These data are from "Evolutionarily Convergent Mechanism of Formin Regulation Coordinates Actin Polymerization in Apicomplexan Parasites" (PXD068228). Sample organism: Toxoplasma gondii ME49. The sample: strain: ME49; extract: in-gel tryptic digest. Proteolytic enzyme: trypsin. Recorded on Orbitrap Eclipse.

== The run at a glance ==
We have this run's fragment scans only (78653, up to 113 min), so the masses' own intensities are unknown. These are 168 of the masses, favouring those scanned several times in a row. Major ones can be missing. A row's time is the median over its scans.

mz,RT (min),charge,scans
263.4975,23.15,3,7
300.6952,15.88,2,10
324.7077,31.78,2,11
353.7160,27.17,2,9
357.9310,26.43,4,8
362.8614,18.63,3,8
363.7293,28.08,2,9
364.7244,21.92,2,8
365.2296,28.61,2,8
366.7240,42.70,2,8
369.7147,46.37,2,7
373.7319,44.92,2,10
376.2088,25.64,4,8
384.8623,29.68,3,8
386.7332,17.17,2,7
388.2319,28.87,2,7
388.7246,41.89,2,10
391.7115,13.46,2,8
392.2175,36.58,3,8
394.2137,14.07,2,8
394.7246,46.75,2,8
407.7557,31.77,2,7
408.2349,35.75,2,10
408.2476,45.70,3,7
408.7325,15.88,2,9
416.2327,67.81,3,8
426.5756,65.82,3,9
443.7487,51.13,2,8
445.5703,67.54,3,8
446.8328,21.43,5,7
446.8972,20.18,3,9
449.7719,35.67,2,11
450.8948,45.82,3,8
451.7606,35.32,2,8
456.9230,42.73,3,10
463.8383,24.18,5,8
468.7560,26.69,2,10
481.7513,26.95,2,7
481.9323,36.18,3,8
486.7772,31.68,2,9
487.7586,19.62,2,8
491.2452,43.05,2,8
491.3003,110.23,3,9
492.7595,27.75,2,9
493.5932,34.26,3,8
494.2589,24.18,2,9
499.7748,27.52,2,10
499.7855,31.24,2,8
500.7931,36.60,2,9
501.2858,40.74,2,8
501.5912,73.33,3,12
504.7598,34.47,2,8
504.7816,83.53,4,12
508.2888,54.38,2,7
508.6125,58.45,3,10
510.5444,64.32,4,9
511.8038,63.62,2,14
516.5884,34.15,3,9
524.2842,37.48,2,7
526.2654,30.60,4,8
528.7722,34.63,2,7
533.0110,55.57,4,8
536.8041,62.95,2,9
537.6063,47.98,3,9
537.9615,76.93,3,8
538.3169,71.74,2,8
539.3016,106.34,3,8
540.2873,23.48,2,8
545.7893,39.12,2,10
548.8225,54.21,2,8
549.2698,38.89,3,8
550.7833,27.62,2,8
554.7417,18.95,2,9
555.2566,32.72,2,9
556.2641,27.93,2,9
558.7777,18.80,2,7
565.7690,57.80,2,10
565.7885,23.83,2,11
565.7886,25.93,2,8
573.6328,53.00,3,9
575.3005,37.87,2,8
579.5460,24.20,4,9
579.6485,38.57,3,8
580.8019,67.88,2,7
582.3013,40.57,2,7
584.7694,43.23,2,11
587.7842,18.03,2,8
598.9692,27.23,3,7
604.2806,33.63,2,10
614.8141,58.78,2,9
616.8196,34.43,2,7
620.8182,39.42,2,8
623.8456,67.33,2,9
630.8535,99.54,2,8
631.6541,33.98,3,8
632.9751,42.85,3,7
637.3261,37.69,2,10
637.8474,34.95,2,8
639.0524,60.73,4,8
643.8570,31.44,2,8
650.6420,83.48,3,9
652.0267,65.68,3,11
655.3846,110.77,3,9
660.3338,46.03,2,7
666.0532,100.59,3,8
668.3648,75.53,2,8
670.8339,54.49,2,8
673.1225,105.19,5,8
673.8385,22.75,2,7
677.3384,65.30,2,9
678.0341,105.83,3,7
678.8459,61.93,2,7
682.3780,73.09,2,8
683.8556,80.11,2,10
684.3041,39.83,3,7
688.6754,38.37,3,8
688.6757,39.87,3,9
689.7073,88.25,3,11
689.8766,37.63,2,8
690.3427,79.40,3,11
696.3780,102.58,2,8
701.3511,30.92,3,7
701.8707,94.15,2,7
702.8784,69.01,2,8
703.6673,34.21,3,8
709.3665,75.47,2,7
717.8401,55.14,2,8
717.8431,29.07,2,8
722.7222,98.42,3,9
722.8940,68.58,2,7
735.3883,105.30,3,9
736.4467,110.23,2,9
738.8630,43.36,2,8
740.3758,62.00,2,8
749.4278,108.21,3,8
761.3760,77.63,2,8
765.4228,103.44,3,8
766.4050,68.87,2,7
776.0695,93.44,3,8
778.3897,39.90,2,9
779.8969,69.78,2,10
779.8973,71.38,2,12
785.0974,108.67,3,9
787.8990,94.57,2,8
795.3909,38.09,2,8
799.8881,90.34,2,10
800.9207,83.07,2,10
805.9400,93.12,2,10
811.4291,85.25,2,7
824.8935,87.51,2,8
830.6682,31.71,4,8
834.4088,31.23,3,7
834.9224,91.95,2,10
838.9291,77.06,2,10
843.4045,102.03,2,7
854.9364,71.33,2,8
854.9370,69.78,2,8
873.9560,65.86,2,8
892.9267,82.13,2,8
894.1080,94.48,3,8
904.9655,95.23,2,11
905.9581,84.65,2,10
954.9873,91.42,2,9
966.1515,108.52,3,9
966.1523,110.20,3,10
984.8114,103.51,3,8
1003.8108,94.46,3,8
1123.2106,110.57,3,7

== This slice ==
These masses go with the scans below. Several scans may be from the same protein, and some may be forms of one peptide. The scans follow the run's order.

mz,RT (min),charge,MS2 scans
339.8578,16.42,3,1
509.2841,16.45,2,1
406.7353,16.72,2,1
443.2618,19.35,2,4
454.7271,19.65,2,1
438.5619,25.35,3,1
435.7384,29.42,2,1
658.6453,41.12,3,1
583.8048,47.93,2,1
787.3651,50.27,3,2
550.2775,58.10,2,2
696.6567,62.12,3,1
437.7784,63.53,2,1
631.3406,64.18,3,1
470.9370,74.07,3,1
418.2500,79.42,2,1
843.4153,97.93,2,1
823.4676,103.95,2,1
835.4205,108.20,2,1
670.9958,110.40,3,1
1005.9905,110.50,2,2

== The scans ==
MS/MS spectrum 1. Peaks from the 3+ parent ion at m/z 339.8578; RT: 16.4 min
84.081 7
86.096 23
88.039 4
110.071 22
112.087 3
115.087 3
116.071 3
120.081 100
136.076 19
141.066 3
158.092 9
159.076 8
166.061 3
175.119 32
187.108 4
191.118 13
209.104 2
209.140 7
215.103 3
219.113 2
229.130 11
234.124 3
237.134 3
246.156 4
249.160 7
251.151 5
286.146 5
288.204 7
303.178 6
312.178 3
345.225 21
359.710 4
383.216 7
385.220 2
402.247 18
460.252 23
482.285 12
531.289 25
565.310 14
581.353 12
Explained peaks:
175.119	y_1 +R
312.178	y_2 +H
383.216	y_3 +A
482.285	y_4 +V
581.353	y_5 +V
359.710	y_6(2+) +H
219.113	b_4(2+)
158.092	y_1-NH3
88.039	a_1
159.076	a_2
86.096	imm. L/I
110.071	imm. H
112.087	imm. R-NH3
Possible sequences:
* DALHVVAHR, very strong

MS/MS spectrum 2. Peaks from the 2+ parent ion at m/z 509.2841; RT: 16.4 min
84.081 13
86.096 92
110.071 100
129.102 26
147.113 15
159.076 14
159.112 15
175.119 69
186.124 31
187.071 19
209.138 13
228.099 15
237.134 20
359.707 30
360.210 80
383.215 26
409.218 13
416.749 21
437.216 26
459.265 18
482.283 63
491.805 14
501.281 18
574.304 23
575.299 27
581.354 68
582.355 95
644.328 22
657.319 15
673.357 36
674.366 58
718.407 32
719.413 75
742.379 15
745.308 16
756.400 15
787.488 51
The same neutral mass as scan 1, in a different charge state and at about the same time. Recurring here: scan 1's y_1, y_3, y_4, y_5 and y_6(2+).
Explained peaks:
175.119	y_1 +R
383.215	y_3 +AH
482.283	y_4 +V
581.354	y_5 +V
718.407	y_6 +H
359.707	y_6(2+)
187.071	b_2 +DA
437.216	b_4 +LH
159.076	a_2
409.218	a_4
209.138	HV-CO internal
237.134	HV internal
86.096	imm. L/I
110.071	imm. H
Possible sequences:
* DALHVVAHR, very strong

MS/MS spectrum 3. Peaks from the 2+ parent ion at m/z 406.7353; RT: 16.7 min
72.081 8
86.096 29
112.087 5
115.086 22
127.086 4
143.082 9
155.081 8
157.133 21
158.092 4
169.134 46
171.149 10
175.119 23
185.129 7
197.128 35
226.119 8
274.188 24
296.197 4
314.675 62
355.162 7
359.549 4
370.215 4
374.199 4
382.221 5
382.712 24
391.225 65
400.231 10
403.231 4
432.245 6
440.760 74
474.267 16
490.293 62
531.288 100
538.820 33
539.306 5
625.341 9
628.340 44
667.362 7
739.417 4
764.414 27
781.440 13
Explained peaks:
175.119	y_1 +R
274.188	y_2 +V
403.231	y_3 +E
474.267	y_4 +A
531.288	y_5 +G
628.340	y_6 +P
314.675	y_6(2+)
185.129	b_2 +LA
158.092	y_1-NH3
157.133	a_2
226.119	APG internal
355.162	PGAE internal
72.081	imm. V
86.096	imm. L/I
112.087	imm. R-NH3
Possible sequences:
* LAPGAEVR, very strong

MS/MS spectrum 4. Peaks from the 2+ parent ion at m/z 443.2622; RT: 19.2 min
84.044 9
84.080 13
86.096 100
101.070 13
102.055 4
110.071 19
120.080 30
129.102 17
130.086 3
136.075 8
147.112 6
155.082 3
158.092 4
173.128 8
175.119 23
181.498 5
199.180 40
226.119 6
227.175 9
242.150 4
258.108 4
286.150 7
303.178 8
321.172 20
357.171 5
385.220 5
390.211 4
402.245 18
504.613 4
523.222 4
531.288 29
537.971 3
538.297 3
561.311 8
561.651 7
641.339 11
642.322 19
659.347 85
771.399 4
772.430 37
Explained peaks:
175.119	y_1 +R
303.178	y_2 +Q
402.245	y_3 +V
531.288	y_4 +E
659.347	y_5 +Q
772.430	y_6 +L
227.175	b_2 +IL
158.092	y_1-NH3
286.150	y_2-NH3
385.220	y_3-NH3
641.339	y_5-H2O
642.322	y_5-NH3
321.172	y_5-H2O(2+)
199.180	a_2
242.150	LQ internal
258.108	QE internal
84.044	imm. E-H2O
86.096	imm. L/I
101.070	imm. Q
102.055	imm. E
Possible sequences:
* ILQEVQR, very strong

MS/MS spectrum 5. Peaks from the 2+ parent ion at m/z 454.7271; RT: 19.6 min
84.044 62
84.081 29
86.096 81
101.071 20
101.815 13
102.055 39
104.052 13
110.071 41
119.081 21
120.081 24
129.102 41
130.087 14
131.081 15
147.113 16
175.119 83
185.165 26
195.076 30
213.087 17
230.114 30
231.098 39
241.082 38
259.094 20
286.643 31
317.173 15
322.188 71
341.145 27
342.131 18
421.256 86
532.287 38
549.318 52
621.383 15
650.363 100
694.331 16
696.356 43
Explained peaks:
175.119	y_1 +R
322.188	y_2 +F
421.256	y_3 +V
549.318	y_4 +Q
650.363	y_5 +T
259.094	b_2 +EE
532.287	y_4-NH3
317.173	y_5-NH3(2+)
241.082	b_2-H2O
342.131	b_3-H2O
102.055	a_1
231.098	a_2
230.114	TQ internal
84.044	imm. E-H2O
101.071	imm. Q
120.081	imm. F
Possible sequences:
* EETQVFR, very strong

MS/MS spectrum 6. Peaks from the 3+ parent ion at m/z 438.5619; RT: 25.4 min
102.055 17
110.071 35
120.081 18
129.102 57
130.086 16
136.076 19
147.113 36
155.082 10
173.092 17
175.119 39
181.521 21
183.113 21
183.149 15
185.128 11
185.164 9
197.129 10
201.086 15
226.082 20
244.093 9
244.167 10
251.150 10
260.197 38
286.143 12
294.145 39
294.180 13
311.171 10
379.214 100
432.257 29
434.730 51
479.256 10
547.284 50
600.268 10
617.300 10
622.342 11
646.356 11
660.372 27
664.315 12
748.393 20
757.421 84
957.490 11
Explained peaks:
175.119	y_1 +R
432.257	y_3 +KE
547.284	y_4 +D
660.372	y_5 +L
757.421	y_6 +P
379.214	y_6(2+)
479.256	y_8(2+) +AE
244.093	b_2 +EN
434.730	y_7-H2O(2+)
226.082	b_2-H2O
102.055	a_1
173.092	AE-CO internal
185.128	IA internal
201.086	AE internal
Possible sequences:
* ENIAEPLDKER, very strong

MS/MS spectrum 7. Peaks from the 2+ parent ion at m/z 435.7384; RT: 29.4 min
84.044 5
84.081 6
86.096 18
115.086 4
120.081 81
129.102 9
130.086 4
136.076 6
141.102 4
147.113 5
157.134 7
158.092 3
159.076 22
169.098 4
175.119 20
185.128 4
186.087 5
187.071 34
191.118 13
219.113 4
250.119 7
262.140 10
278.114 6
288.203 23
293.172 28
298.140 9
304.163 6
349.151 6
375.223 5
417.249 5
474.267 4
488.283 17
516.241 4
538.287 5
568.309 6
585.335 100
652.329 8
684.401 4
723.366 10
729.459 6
Explained peaks:
175.119	y_1 +R
288.203	y_2 +I
417.249	y_3 +E
488.283	y_4 +A
585.335	y_5 +P
293.172	y_5(2+)
684.401	y_6 +V
187.071	b_2 +DA
158.092	y_1-NH3
568.309	y_5-NH3
159.076	a_2
141.102	PA-CO internal
169.098	PA internal
298.140	PAE internal
84.044	imm. E-H2O
86.096	imm. L/I
Possible sequences:
* DAVPAEIR, very strong

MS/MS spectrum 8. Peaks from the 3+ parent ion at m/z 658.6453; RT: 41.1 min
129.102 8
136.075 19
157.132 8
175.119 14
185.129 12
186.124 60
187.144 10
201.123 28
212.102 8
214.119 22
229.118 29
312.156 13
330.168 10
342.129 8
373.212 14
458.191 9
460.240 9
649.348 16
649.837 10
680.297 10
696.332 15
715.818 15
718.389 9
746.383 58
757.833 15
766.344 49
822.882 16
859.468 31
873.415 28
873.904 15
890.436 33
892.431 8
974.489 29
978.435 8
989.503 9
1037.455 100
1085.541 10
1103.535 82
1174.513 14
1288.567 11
Explained peaks:
175.119	y_1 +R
696.332	y_6
1037.455	y_9 +PED
1174.513	y_10 +H
1288.567	y_11 +N
680.297	y_12(2+) +A
715.818	y_13(2+) +A
766.344	y_14(2+) +T
822.882	y_15(2+) +I
873.415	y_16(2+) +T
229.118	b_2 +VE
330.168	b_3 +T
757.833	y_14-NH3(2+)
312.156	b_3-H2O
460.240	b_9-H2O(2+)
201.123	a_2
342.129	PED internal
Possible sequences:
* VETITAANHPEDESFGTR, very strong

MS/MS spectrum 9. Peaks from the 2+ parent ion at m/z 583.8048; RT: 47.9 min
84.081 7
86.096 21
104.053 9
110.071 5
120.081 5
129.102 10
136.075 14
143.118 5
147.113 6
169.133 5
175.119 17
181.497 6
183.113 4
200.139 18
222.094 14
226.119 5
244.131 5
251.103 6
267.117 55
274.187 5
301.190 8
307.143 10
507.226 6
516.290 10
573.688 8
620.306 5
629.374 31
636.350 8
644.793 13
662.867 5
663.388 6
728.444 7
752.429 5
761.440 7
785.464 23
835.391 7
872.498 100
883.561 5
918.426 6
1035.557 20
Explained peaks:
175.119	y_1 +R
274.187	y_2 +V
516.290	y_4 +NQ
629.374	y_5 +L
728.444	y_6 +V
785.464	y_7 +G
872.498	y_8 +S
1035.557	y_9 +Y
267.117	a_2
226.119	SGV-H2O internal
244.131	SGV internal
251.103	YS internal
86.096	imm. L/I
104.053	imm. M
136.075	imm. Y
Possible sequences:
* MYSGVLNQVR, very strong

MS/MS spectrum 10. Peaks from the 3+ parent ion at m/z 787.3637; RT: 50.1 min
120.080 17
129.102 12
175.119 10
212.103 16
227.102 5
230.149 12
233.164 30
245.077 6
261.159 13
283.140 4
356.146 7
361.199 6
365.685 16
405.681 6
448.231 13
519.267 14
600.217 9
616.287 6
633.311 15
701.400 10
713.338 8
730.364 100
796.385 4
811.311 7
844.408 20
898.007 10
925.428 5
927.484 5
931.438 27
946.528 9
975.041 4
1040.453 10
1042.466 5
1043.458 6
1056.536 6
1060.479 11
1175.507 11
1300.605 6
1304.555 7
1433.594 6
Explained peaks:
175.119	y_1 +R
361.199	y_2 +W
448.231	y_3 +S
519.267	y_4 +A
633.311	y_5 +N
730.364	y_6 +P
365.685	y_6(2+)
844.408	y_7 +N
931.438	y_8 +S
1060.479	y_9 +E
1175.507	y_10 +D
1304.555	y_11 +E
1433.594	y_12 +E
261.159	b_2 +LF
701.400	b_6
1056.536	b_9 +PEE
1300.605	b_11 +ED
616.287	y_5-NH3
713.338	y_6-NH3
1042.466	y_9-H2O
1043.458	y_9-NH3
233.164	a_2
212.103	PN internal
227.102	PE internal
230.149	TK internal
245.077	ED internal
283.140	PNA internal
356.146	PEE internal
600.217	PEEED internal
120.080	imm. F
Possible sequences:
* LFTKPNPEEEDESNPNASWR, very strong

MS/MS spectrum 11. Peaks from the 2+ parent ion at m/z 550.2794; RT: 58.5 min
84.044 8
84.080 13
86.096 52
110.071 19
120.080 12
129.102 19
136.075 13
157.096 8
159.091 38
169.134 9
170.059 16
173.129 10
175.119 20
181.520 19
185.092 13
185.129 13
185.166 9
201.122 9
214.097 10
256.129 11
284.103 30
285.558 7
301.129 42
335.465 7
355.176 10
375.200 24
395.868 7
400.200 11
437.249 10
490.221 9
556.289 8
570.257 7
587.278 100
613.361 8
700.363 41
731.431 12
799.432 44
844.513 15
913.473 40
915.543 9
Explained peaks:
175.119	y_1 +R
375.200	y_3 +AE
490.221	y_4 +D
587.278	y_5 +P
700.363	y_6 +L
799.432	y_7 +V
913.473	y_8 +N
301.129	b_2 +WN
400.200	b_3 +V
570.257	y_5-NH3
284.103	b_2-NH3
84.044	imm. E-H2O
86.096	imm. L/I
159.091	imm. W
Possible sequences:
* WNVLPDAER, very strong

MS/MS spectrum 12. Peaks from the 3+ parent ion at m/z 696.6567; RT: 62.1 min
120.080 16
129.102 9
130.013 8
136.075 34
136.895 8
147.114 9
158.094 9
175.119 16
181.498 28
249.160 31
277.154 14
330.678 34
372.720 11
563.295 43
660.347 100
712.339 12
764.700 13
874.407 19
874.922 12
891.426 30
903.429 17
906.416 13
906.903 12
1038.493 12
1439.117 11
Explained peaks:
175.119	y_1 +R
563.295	y_5
660.347	y_6 +P
330.678	y_6(2+)
903.429	y_8 +EN
906.416	y_15(2+)
277.154	b_2 +LY
891.426	b_7
1038.493	b_8 +F
158.094	y_1-NH3
874.407	b_7-NH3
249.160	a_2
120.080	imm. F
136.075	imm. Y
Possible sequences:
* LYIDRDDFM(ox)ENPPAGYR, strong

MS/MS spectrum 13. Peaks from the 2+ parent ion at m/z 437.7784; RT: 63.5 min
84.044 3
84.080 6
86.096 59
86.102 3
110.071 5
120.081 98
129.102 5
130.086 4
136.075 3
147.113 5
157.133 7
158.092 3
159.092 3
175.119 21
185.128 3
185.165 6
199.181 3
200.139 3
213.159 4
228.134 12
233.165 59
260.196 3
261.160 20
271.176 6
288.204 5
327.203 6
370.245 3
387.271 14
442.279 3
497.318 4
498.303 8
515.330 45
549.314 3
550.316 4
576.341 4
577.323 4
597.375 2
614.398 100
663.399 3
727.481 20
Explained peaks:
175.119	y_1 +R
288.204	y_2 +I
387.271	y_3 +V
515.330	y_4 +Q
614.398	y_5 +V
727.481	y_6 +L
261.160	b_2 +FL
158.092	y_1-NH3
271.176	y_2-NH3
370.245	y_3-NH3
497.318	y_4-H2O
498.303	y_4-NH3
597.375	y_5-NH3
233.165	a_2
185.165	LV-CO internal
200.139	VQ-CO internal
213.159	LV internal
228.134	VQ internal
327.203	VQV internal
84.044	imm. Q-NH3
86.096	imm. L/I
120.081	imm. F
Possible sequences:
* FLVQVIR, very strong

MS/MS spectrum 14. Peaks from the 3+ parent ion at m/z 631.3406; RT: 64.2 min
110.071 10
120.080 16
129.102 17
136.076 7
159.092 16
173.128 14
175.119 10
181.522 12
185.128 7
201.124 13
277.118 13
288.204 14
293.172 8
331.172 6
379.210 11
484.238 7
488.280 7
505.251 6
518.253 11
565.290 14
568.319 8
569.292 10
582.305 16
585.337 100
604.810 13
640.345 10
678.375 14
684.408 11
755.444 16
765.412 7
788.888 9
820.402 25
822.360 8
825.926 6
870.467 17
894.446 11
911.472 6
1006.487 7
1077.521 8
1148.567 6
Relative to scan 7, the neutral mass is about 1021.54 Da heavier. Recurring here: scan 7's y_1, y_2, y_4, y_5, y_5(2+) and y_6.
Explained peaks:
175.119	y_1 +R
288.204	y_2 +I
488.280	y_4 +AE
585.337	y_5 +P
293.172	y_5(2+)
684.408	y_6 +V
755.444	y_7 +A
870.467	y_8 +D
825.926	y_14(2+)
379.210	b_4
565.290	b_5 +W
678.375	b_6 +L
765.412	b_7 +S
894.446	b_8 +E
569.292	b_10(2+) +KD
604.810	b_11(2+) +A
568.319	y_5-NH3
173.128	LS-CO internal
185.128	AI internal
201.124	LS internal
110.071	imm. H
159.092	imm. W
Possible sequences:
* GAIHWLSEKDAVPAEIR, very strong

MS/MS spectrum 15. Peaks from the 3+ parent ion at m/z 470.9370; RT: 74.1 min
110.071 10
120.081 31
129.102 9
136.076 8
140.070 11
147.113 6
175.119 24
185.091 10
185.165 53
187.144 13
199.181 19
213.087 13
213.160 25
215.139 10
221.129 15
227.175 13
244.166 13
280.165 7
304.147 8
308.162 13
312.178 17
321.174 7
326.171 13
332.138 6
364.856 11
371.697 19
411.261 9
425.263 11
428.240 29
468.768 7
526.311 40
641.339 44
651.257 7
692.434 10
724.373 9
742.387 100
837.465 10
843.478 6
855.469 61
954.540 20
Explained peaks:
175.119	y_1 +R
312.178	y_2 +H
425.263	y_3 +L
526.311	y_4 +T
641.339	y_5 +D
321.174	y_5(2+)
742.387	y_6 +T
371.697	y_6(2+)
855.469	y_7 +L
428.240	y_7(2+)
954.540	y_8 +V
724.373	y_6-H2O
837.465	y_7-H2O
468.768	y_8-H2O(2+)
213.087	b_2-H2O
326.171	b_3-H2O
185.165	LV-CO internal
187.144	TL-CO internal
199.181	LL-CO internal
213.160	LV internal
215.139	TL internal
227.175	LL internal
110.071	imm. H
Possible sequences:
* ETLLVLTDTLHR, very strong

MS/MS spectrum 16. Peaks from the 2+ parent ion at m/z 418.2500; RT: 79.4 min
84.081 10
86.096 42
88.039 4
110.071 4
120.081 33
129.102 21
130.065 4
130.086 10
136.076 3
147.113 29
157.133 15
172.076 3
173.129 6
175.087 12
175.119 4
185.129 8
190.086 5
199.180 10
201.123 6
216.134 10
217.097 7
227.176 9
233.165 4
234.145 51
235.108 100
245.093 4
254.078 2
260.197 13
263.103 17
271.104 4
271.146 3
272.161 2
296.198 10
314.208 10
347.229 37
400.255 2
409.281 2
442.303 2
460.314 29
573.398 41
Explained peaks:
147.113	y_1 +K
260.197	y_2 +L
347.229	y_3 +S
460.314	y_4 +I
573.398	y_5 +L
263.103	b_2 +DF
129.102	y_1-H2O
130.086	y_1-NH3
442.303	y_4-H2O
245.093	b_2-H2O
88.039	a_1
235.108	a_2
173.129	IS-CO internal
199.180	LI-CO internal
201.123	IS internal
227.176	LI internal
296.198	LIS-H2O internal
314.208	LIS internal
84.081	imm. K-NH3
86.096	imm. L/I
120.081	imm. F
Possible sequences:
* DFLISLK, very strong

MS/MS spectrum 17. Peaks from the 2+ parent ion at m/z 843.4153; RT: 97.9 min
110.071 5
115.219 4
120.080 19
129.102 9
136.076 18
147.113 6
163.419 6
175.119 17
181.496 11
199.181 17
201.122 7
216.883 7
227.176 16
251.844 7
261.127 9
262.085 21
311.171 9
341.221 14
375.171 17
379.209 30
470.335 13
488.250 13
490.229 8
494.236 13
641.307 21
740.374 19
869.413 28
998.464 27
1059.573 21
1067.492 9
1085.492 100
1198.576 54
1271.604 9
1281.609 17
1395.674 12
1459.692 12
Explained peaks:
175.119	y_1 +R
379.209	y_3 +FG
494.236	y_4 +D
641.307	y_5 +F
740.374	y_6 +V
869.413	y_7 +E
998.464	y_8 +E
1085.492	y_9 +S
1198.576	y_10 +L
227.176	b_2 +LL
341.221	b_3 +N
488.250	b_4 +M(ox)
1067.492	y_9-H2O
1281.609	y_11-CH4SO
199.181	a_2
201.122	LS internal
261.127	M(ox)L internal
262.085	NM(ox) internal
375.171	LNM(ox) internal
120.080	imm. F
Possible sequences:
* LLNM(ox)LSEEVFDFGR, very strong

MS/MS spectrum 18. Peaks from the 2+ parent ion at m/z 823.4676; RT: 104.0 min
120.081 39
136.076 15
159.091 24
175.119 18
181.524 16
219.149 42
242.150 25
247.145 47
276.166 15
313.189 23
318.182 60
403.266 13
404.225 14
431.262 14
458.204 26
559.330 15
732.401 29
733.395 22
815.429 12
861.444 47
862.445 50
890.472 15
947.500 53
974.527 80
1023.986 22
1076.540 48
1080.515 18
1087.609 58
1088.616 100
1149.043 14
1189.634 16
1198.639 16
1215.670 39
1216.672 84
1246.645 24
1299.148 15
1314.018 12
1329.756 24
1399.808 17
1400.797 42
Explained peaks:
175.119	y_1 +R
276.166	y_2 +T
404.225	y_3 +Q
732.401	y_6 +NTI
861.444	y_7 +E
974.527	y_8 +L
1087.609	y_9 +I
1215.670	y_10 +Q
1399.808	y_12 +AL
247.145	b_2 +FV
318.182	b_3 +A
431.262	b_4 +L
559.330	b_5 +Q
1198.639	y_10-NH3
219.149	a_2
242.150	LQ internal
313.189	ALQ internal
120.081	imm. F
862.445	y_7 13C
Possible sequences:
* FVALQILENTIQTR, very strong

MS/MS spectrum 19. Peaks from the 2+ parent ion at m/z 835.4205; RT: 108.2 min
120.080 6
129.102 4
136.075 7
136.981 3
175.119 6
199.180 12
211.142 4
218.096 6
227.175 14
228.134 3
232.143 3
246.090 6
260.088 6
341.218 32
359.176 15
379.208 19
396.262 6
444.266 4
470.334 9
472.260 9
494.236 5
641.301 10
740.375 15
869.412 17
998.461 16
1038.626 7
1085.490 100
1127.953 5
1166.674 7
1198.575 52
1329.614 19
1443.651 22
Against scan 17, this peptide measures about 15.99 Da lighter. Recurring here: that scan's y_3, y_4, y_5, y_6, y_7, y_8, y_9 and y_10. Moved by the same mass: that scan's b_4 to 472.260.
Explained peaks:
175.119	y_1 +R
232.143	y_2 +G
379.208	y_3 +F
494.236	y_4 +D
641.301	y_5 +F
740.375	y_6 +V
869.412	y_7 +E
998.461	y_8 +E
1085.490	y_9 +S
1198.575	y_10 +L
1329.614	y_11 +M
1443.651	y_12 +N
227.175	b_2 +LL
341.218	b_3 +N
472.260	b_4 +M
199.180	a_2
444.266	a_4
218.096	NM-CO internal
228.134	LN internal
246.090	NM internal
359.176	LNM internal
120.080	imm. F
Possible sequences:
* LLNMLSEEVFDFGR, very strong

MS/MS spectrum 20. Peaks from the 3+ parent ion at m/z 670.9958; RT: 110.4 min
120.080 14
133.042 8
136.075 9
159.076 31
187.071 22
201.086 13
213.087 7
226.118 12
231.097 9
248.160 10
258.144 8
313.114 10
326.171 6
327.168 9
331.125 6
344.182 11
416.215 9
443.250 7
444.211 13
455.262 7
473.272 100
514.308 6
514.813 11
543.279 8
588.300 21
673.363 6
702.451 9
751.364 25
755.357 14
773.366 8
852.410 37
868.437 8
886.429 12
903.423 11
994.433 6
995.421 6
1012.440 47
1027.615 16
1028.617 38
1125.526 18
Explained peaks:
248.160	y_2 +TK
473.272	y_4 +PQ
588.300	y_5 +D
751.364	y_6 +Y
852.410	y_7 +T
1012.440	y_8 +C(cam)
1125.526	y_9 +L
187.071	b_2 +DA
331.125	b_4 +SG
444.211	b_5 +L
543.279	b_6 +V
773.366	b_8 +TE
455.262	y_4-H2O
994.433	y_8-H2O
995.421	y_8-NH3
313.114	b_4-H2O
755.357	b_8-H2O
868.437	b_9-H2O
159.076	a_2
416.215	a_5
213.087	DP internal
226.118	PQ internal
231.097	TE internal
258.144	SGL internal
326.171	TEL-H2O internal
327.168	PQT internal
344.182	TEL internal
443.250	LVTE internal
133.042	imm. C(cam)
136.075	imm. Y
Possible sequences:
* DASGLVTELLC(cam)TYDPQTK, very strong

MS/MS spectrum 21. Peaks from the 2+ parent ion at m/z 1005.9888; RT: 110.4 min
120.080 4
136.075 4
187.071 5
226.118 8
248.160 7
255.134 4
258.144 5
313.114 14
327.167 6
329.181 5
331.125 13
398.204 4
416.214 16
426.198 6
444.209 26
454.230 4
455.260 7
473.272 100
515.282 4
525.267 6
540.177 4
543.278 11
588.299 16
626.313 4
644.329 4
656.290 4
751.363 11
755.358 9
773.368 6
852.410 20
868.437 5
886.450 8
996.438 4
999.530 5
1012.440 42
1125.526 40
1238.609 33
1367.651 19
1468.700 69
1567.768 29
The same neutral mass as scan 20, at another charge and at about the same time. Shared peaks include scan 20's b_8, y_2, y_4, y_5, y_6, y_7, y_8 and y_9.
Explained peaks:
248.160	y_2 +TK
473.272	y_4 +PQ
588.299	y_5 +D
751.363	y_6 +Y
852.410	y_7 +T
1012.440	y_8 +C(cam)
1125.526	y_9 +L
1238.609	y_10 +L
1367.651	y_11 +E
1468.700	y_12 +T
1567.768	y_13 +V
187.071	b_2 +DA
331.125	b_4 +SG
444.209	b_5 +L
543.278	b_6 +V
644.329	b_7 +T
773.368	b_8 +E
886.450	b_9 +L
999.530	b_10 +L
455.260	y_4-H2O
313.114	b_4-H2O
426.198	b_5-H2O
525.267	b_6-H2O
626.313	b_7-H2O
755.358	b_8-H2O
868.437	b_9-H2O
416.214	a_5
515.282	a_6
226.118	PQ internal
258.144	SGL internal
327.167	PQT internal
329.181	ASGL internal
540.177	C(cam)TYD internal
136.075	imm. Y
Possible sequences:
* DASGLVTELLC(cam)TYDPQTK, very strong

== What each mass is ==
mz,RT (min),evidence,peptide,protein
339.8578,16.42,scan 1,DALHVVAHR,glutamine--tRNA ligase (A0A125YXL3)
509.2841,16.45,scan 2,DALHVVAHR,glutamine--tRNA ligase (A0A125YXL3)
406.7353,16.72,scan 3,LAPGAEVR,glutamine--tRNA ligase (A0A125YXL3)
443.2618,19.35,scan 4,ILQEVQR,"Exportin 1, putative (S8G0P0)"
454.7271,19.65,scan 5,EETQVFR,"Exportin 1, putative (S8G0P0)"
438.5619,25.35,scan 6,ENIAEPLDKER,"Exportin 1, putative (S8G0P0)"
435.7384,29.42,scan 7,DAVPAEIR,glutamine--tRNA ligase (A0A125YXL3)
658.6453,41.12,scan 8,VETITAANHPEDESFGTR,glutamine--tRNA ligase (A0A125YXL3)
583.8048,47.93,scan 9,MYSGVLNQVR,"Exportin 1, putative (S8G0P0)"
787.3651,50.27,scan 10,LFTKPNPEEEDESNPNASWR,glutamine--tRNA ligase (A0A125YXL3)
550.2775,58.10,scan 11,WNVLPDAER,"Exportin 1, putative (S8G0P0)"
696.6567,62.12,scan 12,LYIDRDDFM(ox)ENPPAGYR,glutamine--tRNA ligase (A0A125YXL3)
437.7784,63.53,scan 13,FLVQVIR,"Exportin 1, putative (S8G0P0)"
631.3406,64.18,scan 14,GAIHWLSEKDAVPAEIR,glutamine--tRNA ligase (A0A125YXL3)
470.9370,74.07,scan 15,ETLLVLTDTLHR,"Exportin 1, putative (S8G0P0)"
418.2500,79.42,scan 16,DFLISLK,"Exportin 1, putative (S8G0P0)"
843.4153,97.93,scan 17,LLNM(ox)LSEEVFDFGR,"Exportin 1, putative (S8G0P0)"
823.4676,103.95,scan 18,FVALQILENTIQTR,"Exportin 1, putative (S8G0P0)"
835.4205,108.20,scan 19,LLNMLSEEVFDFGR,"Exportin 1, putative (S8G0P0)"
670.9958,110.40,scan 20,DASGLVTELLC(cam)TYDPQTK,glutamine--tRNA ligase (A0A125YXL3)
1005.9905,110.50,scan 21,DASGLVTELLC(cam)TYDPQTK,glutamine--tRNA ligase (A0A125YXL3)

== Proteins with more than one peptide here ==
- Scans 1, 2, 3, 7, 8, 10, 12, 14, 20 and 21: 8 peptides of glutamine--tRNA ligase (TGME49_217460, A0A125YXL3). These scans cover residues 579-587, 606-623, 631-647, 649-656, 671-688, 701-717 and 722-741 of its 860 residues.
- Scans 4, 5, 6, 9, 11, 13, 15, 16, 17, 18 and 19: 10 peptides of Exportin 1, putative (TGME49_249530, S8G0P0). These scans cover residues 74-96, 167-180, 282-288, 346-356, 449-458, 563-569, 775-781, 978-989 and 1068-1074 of its 1125 residues.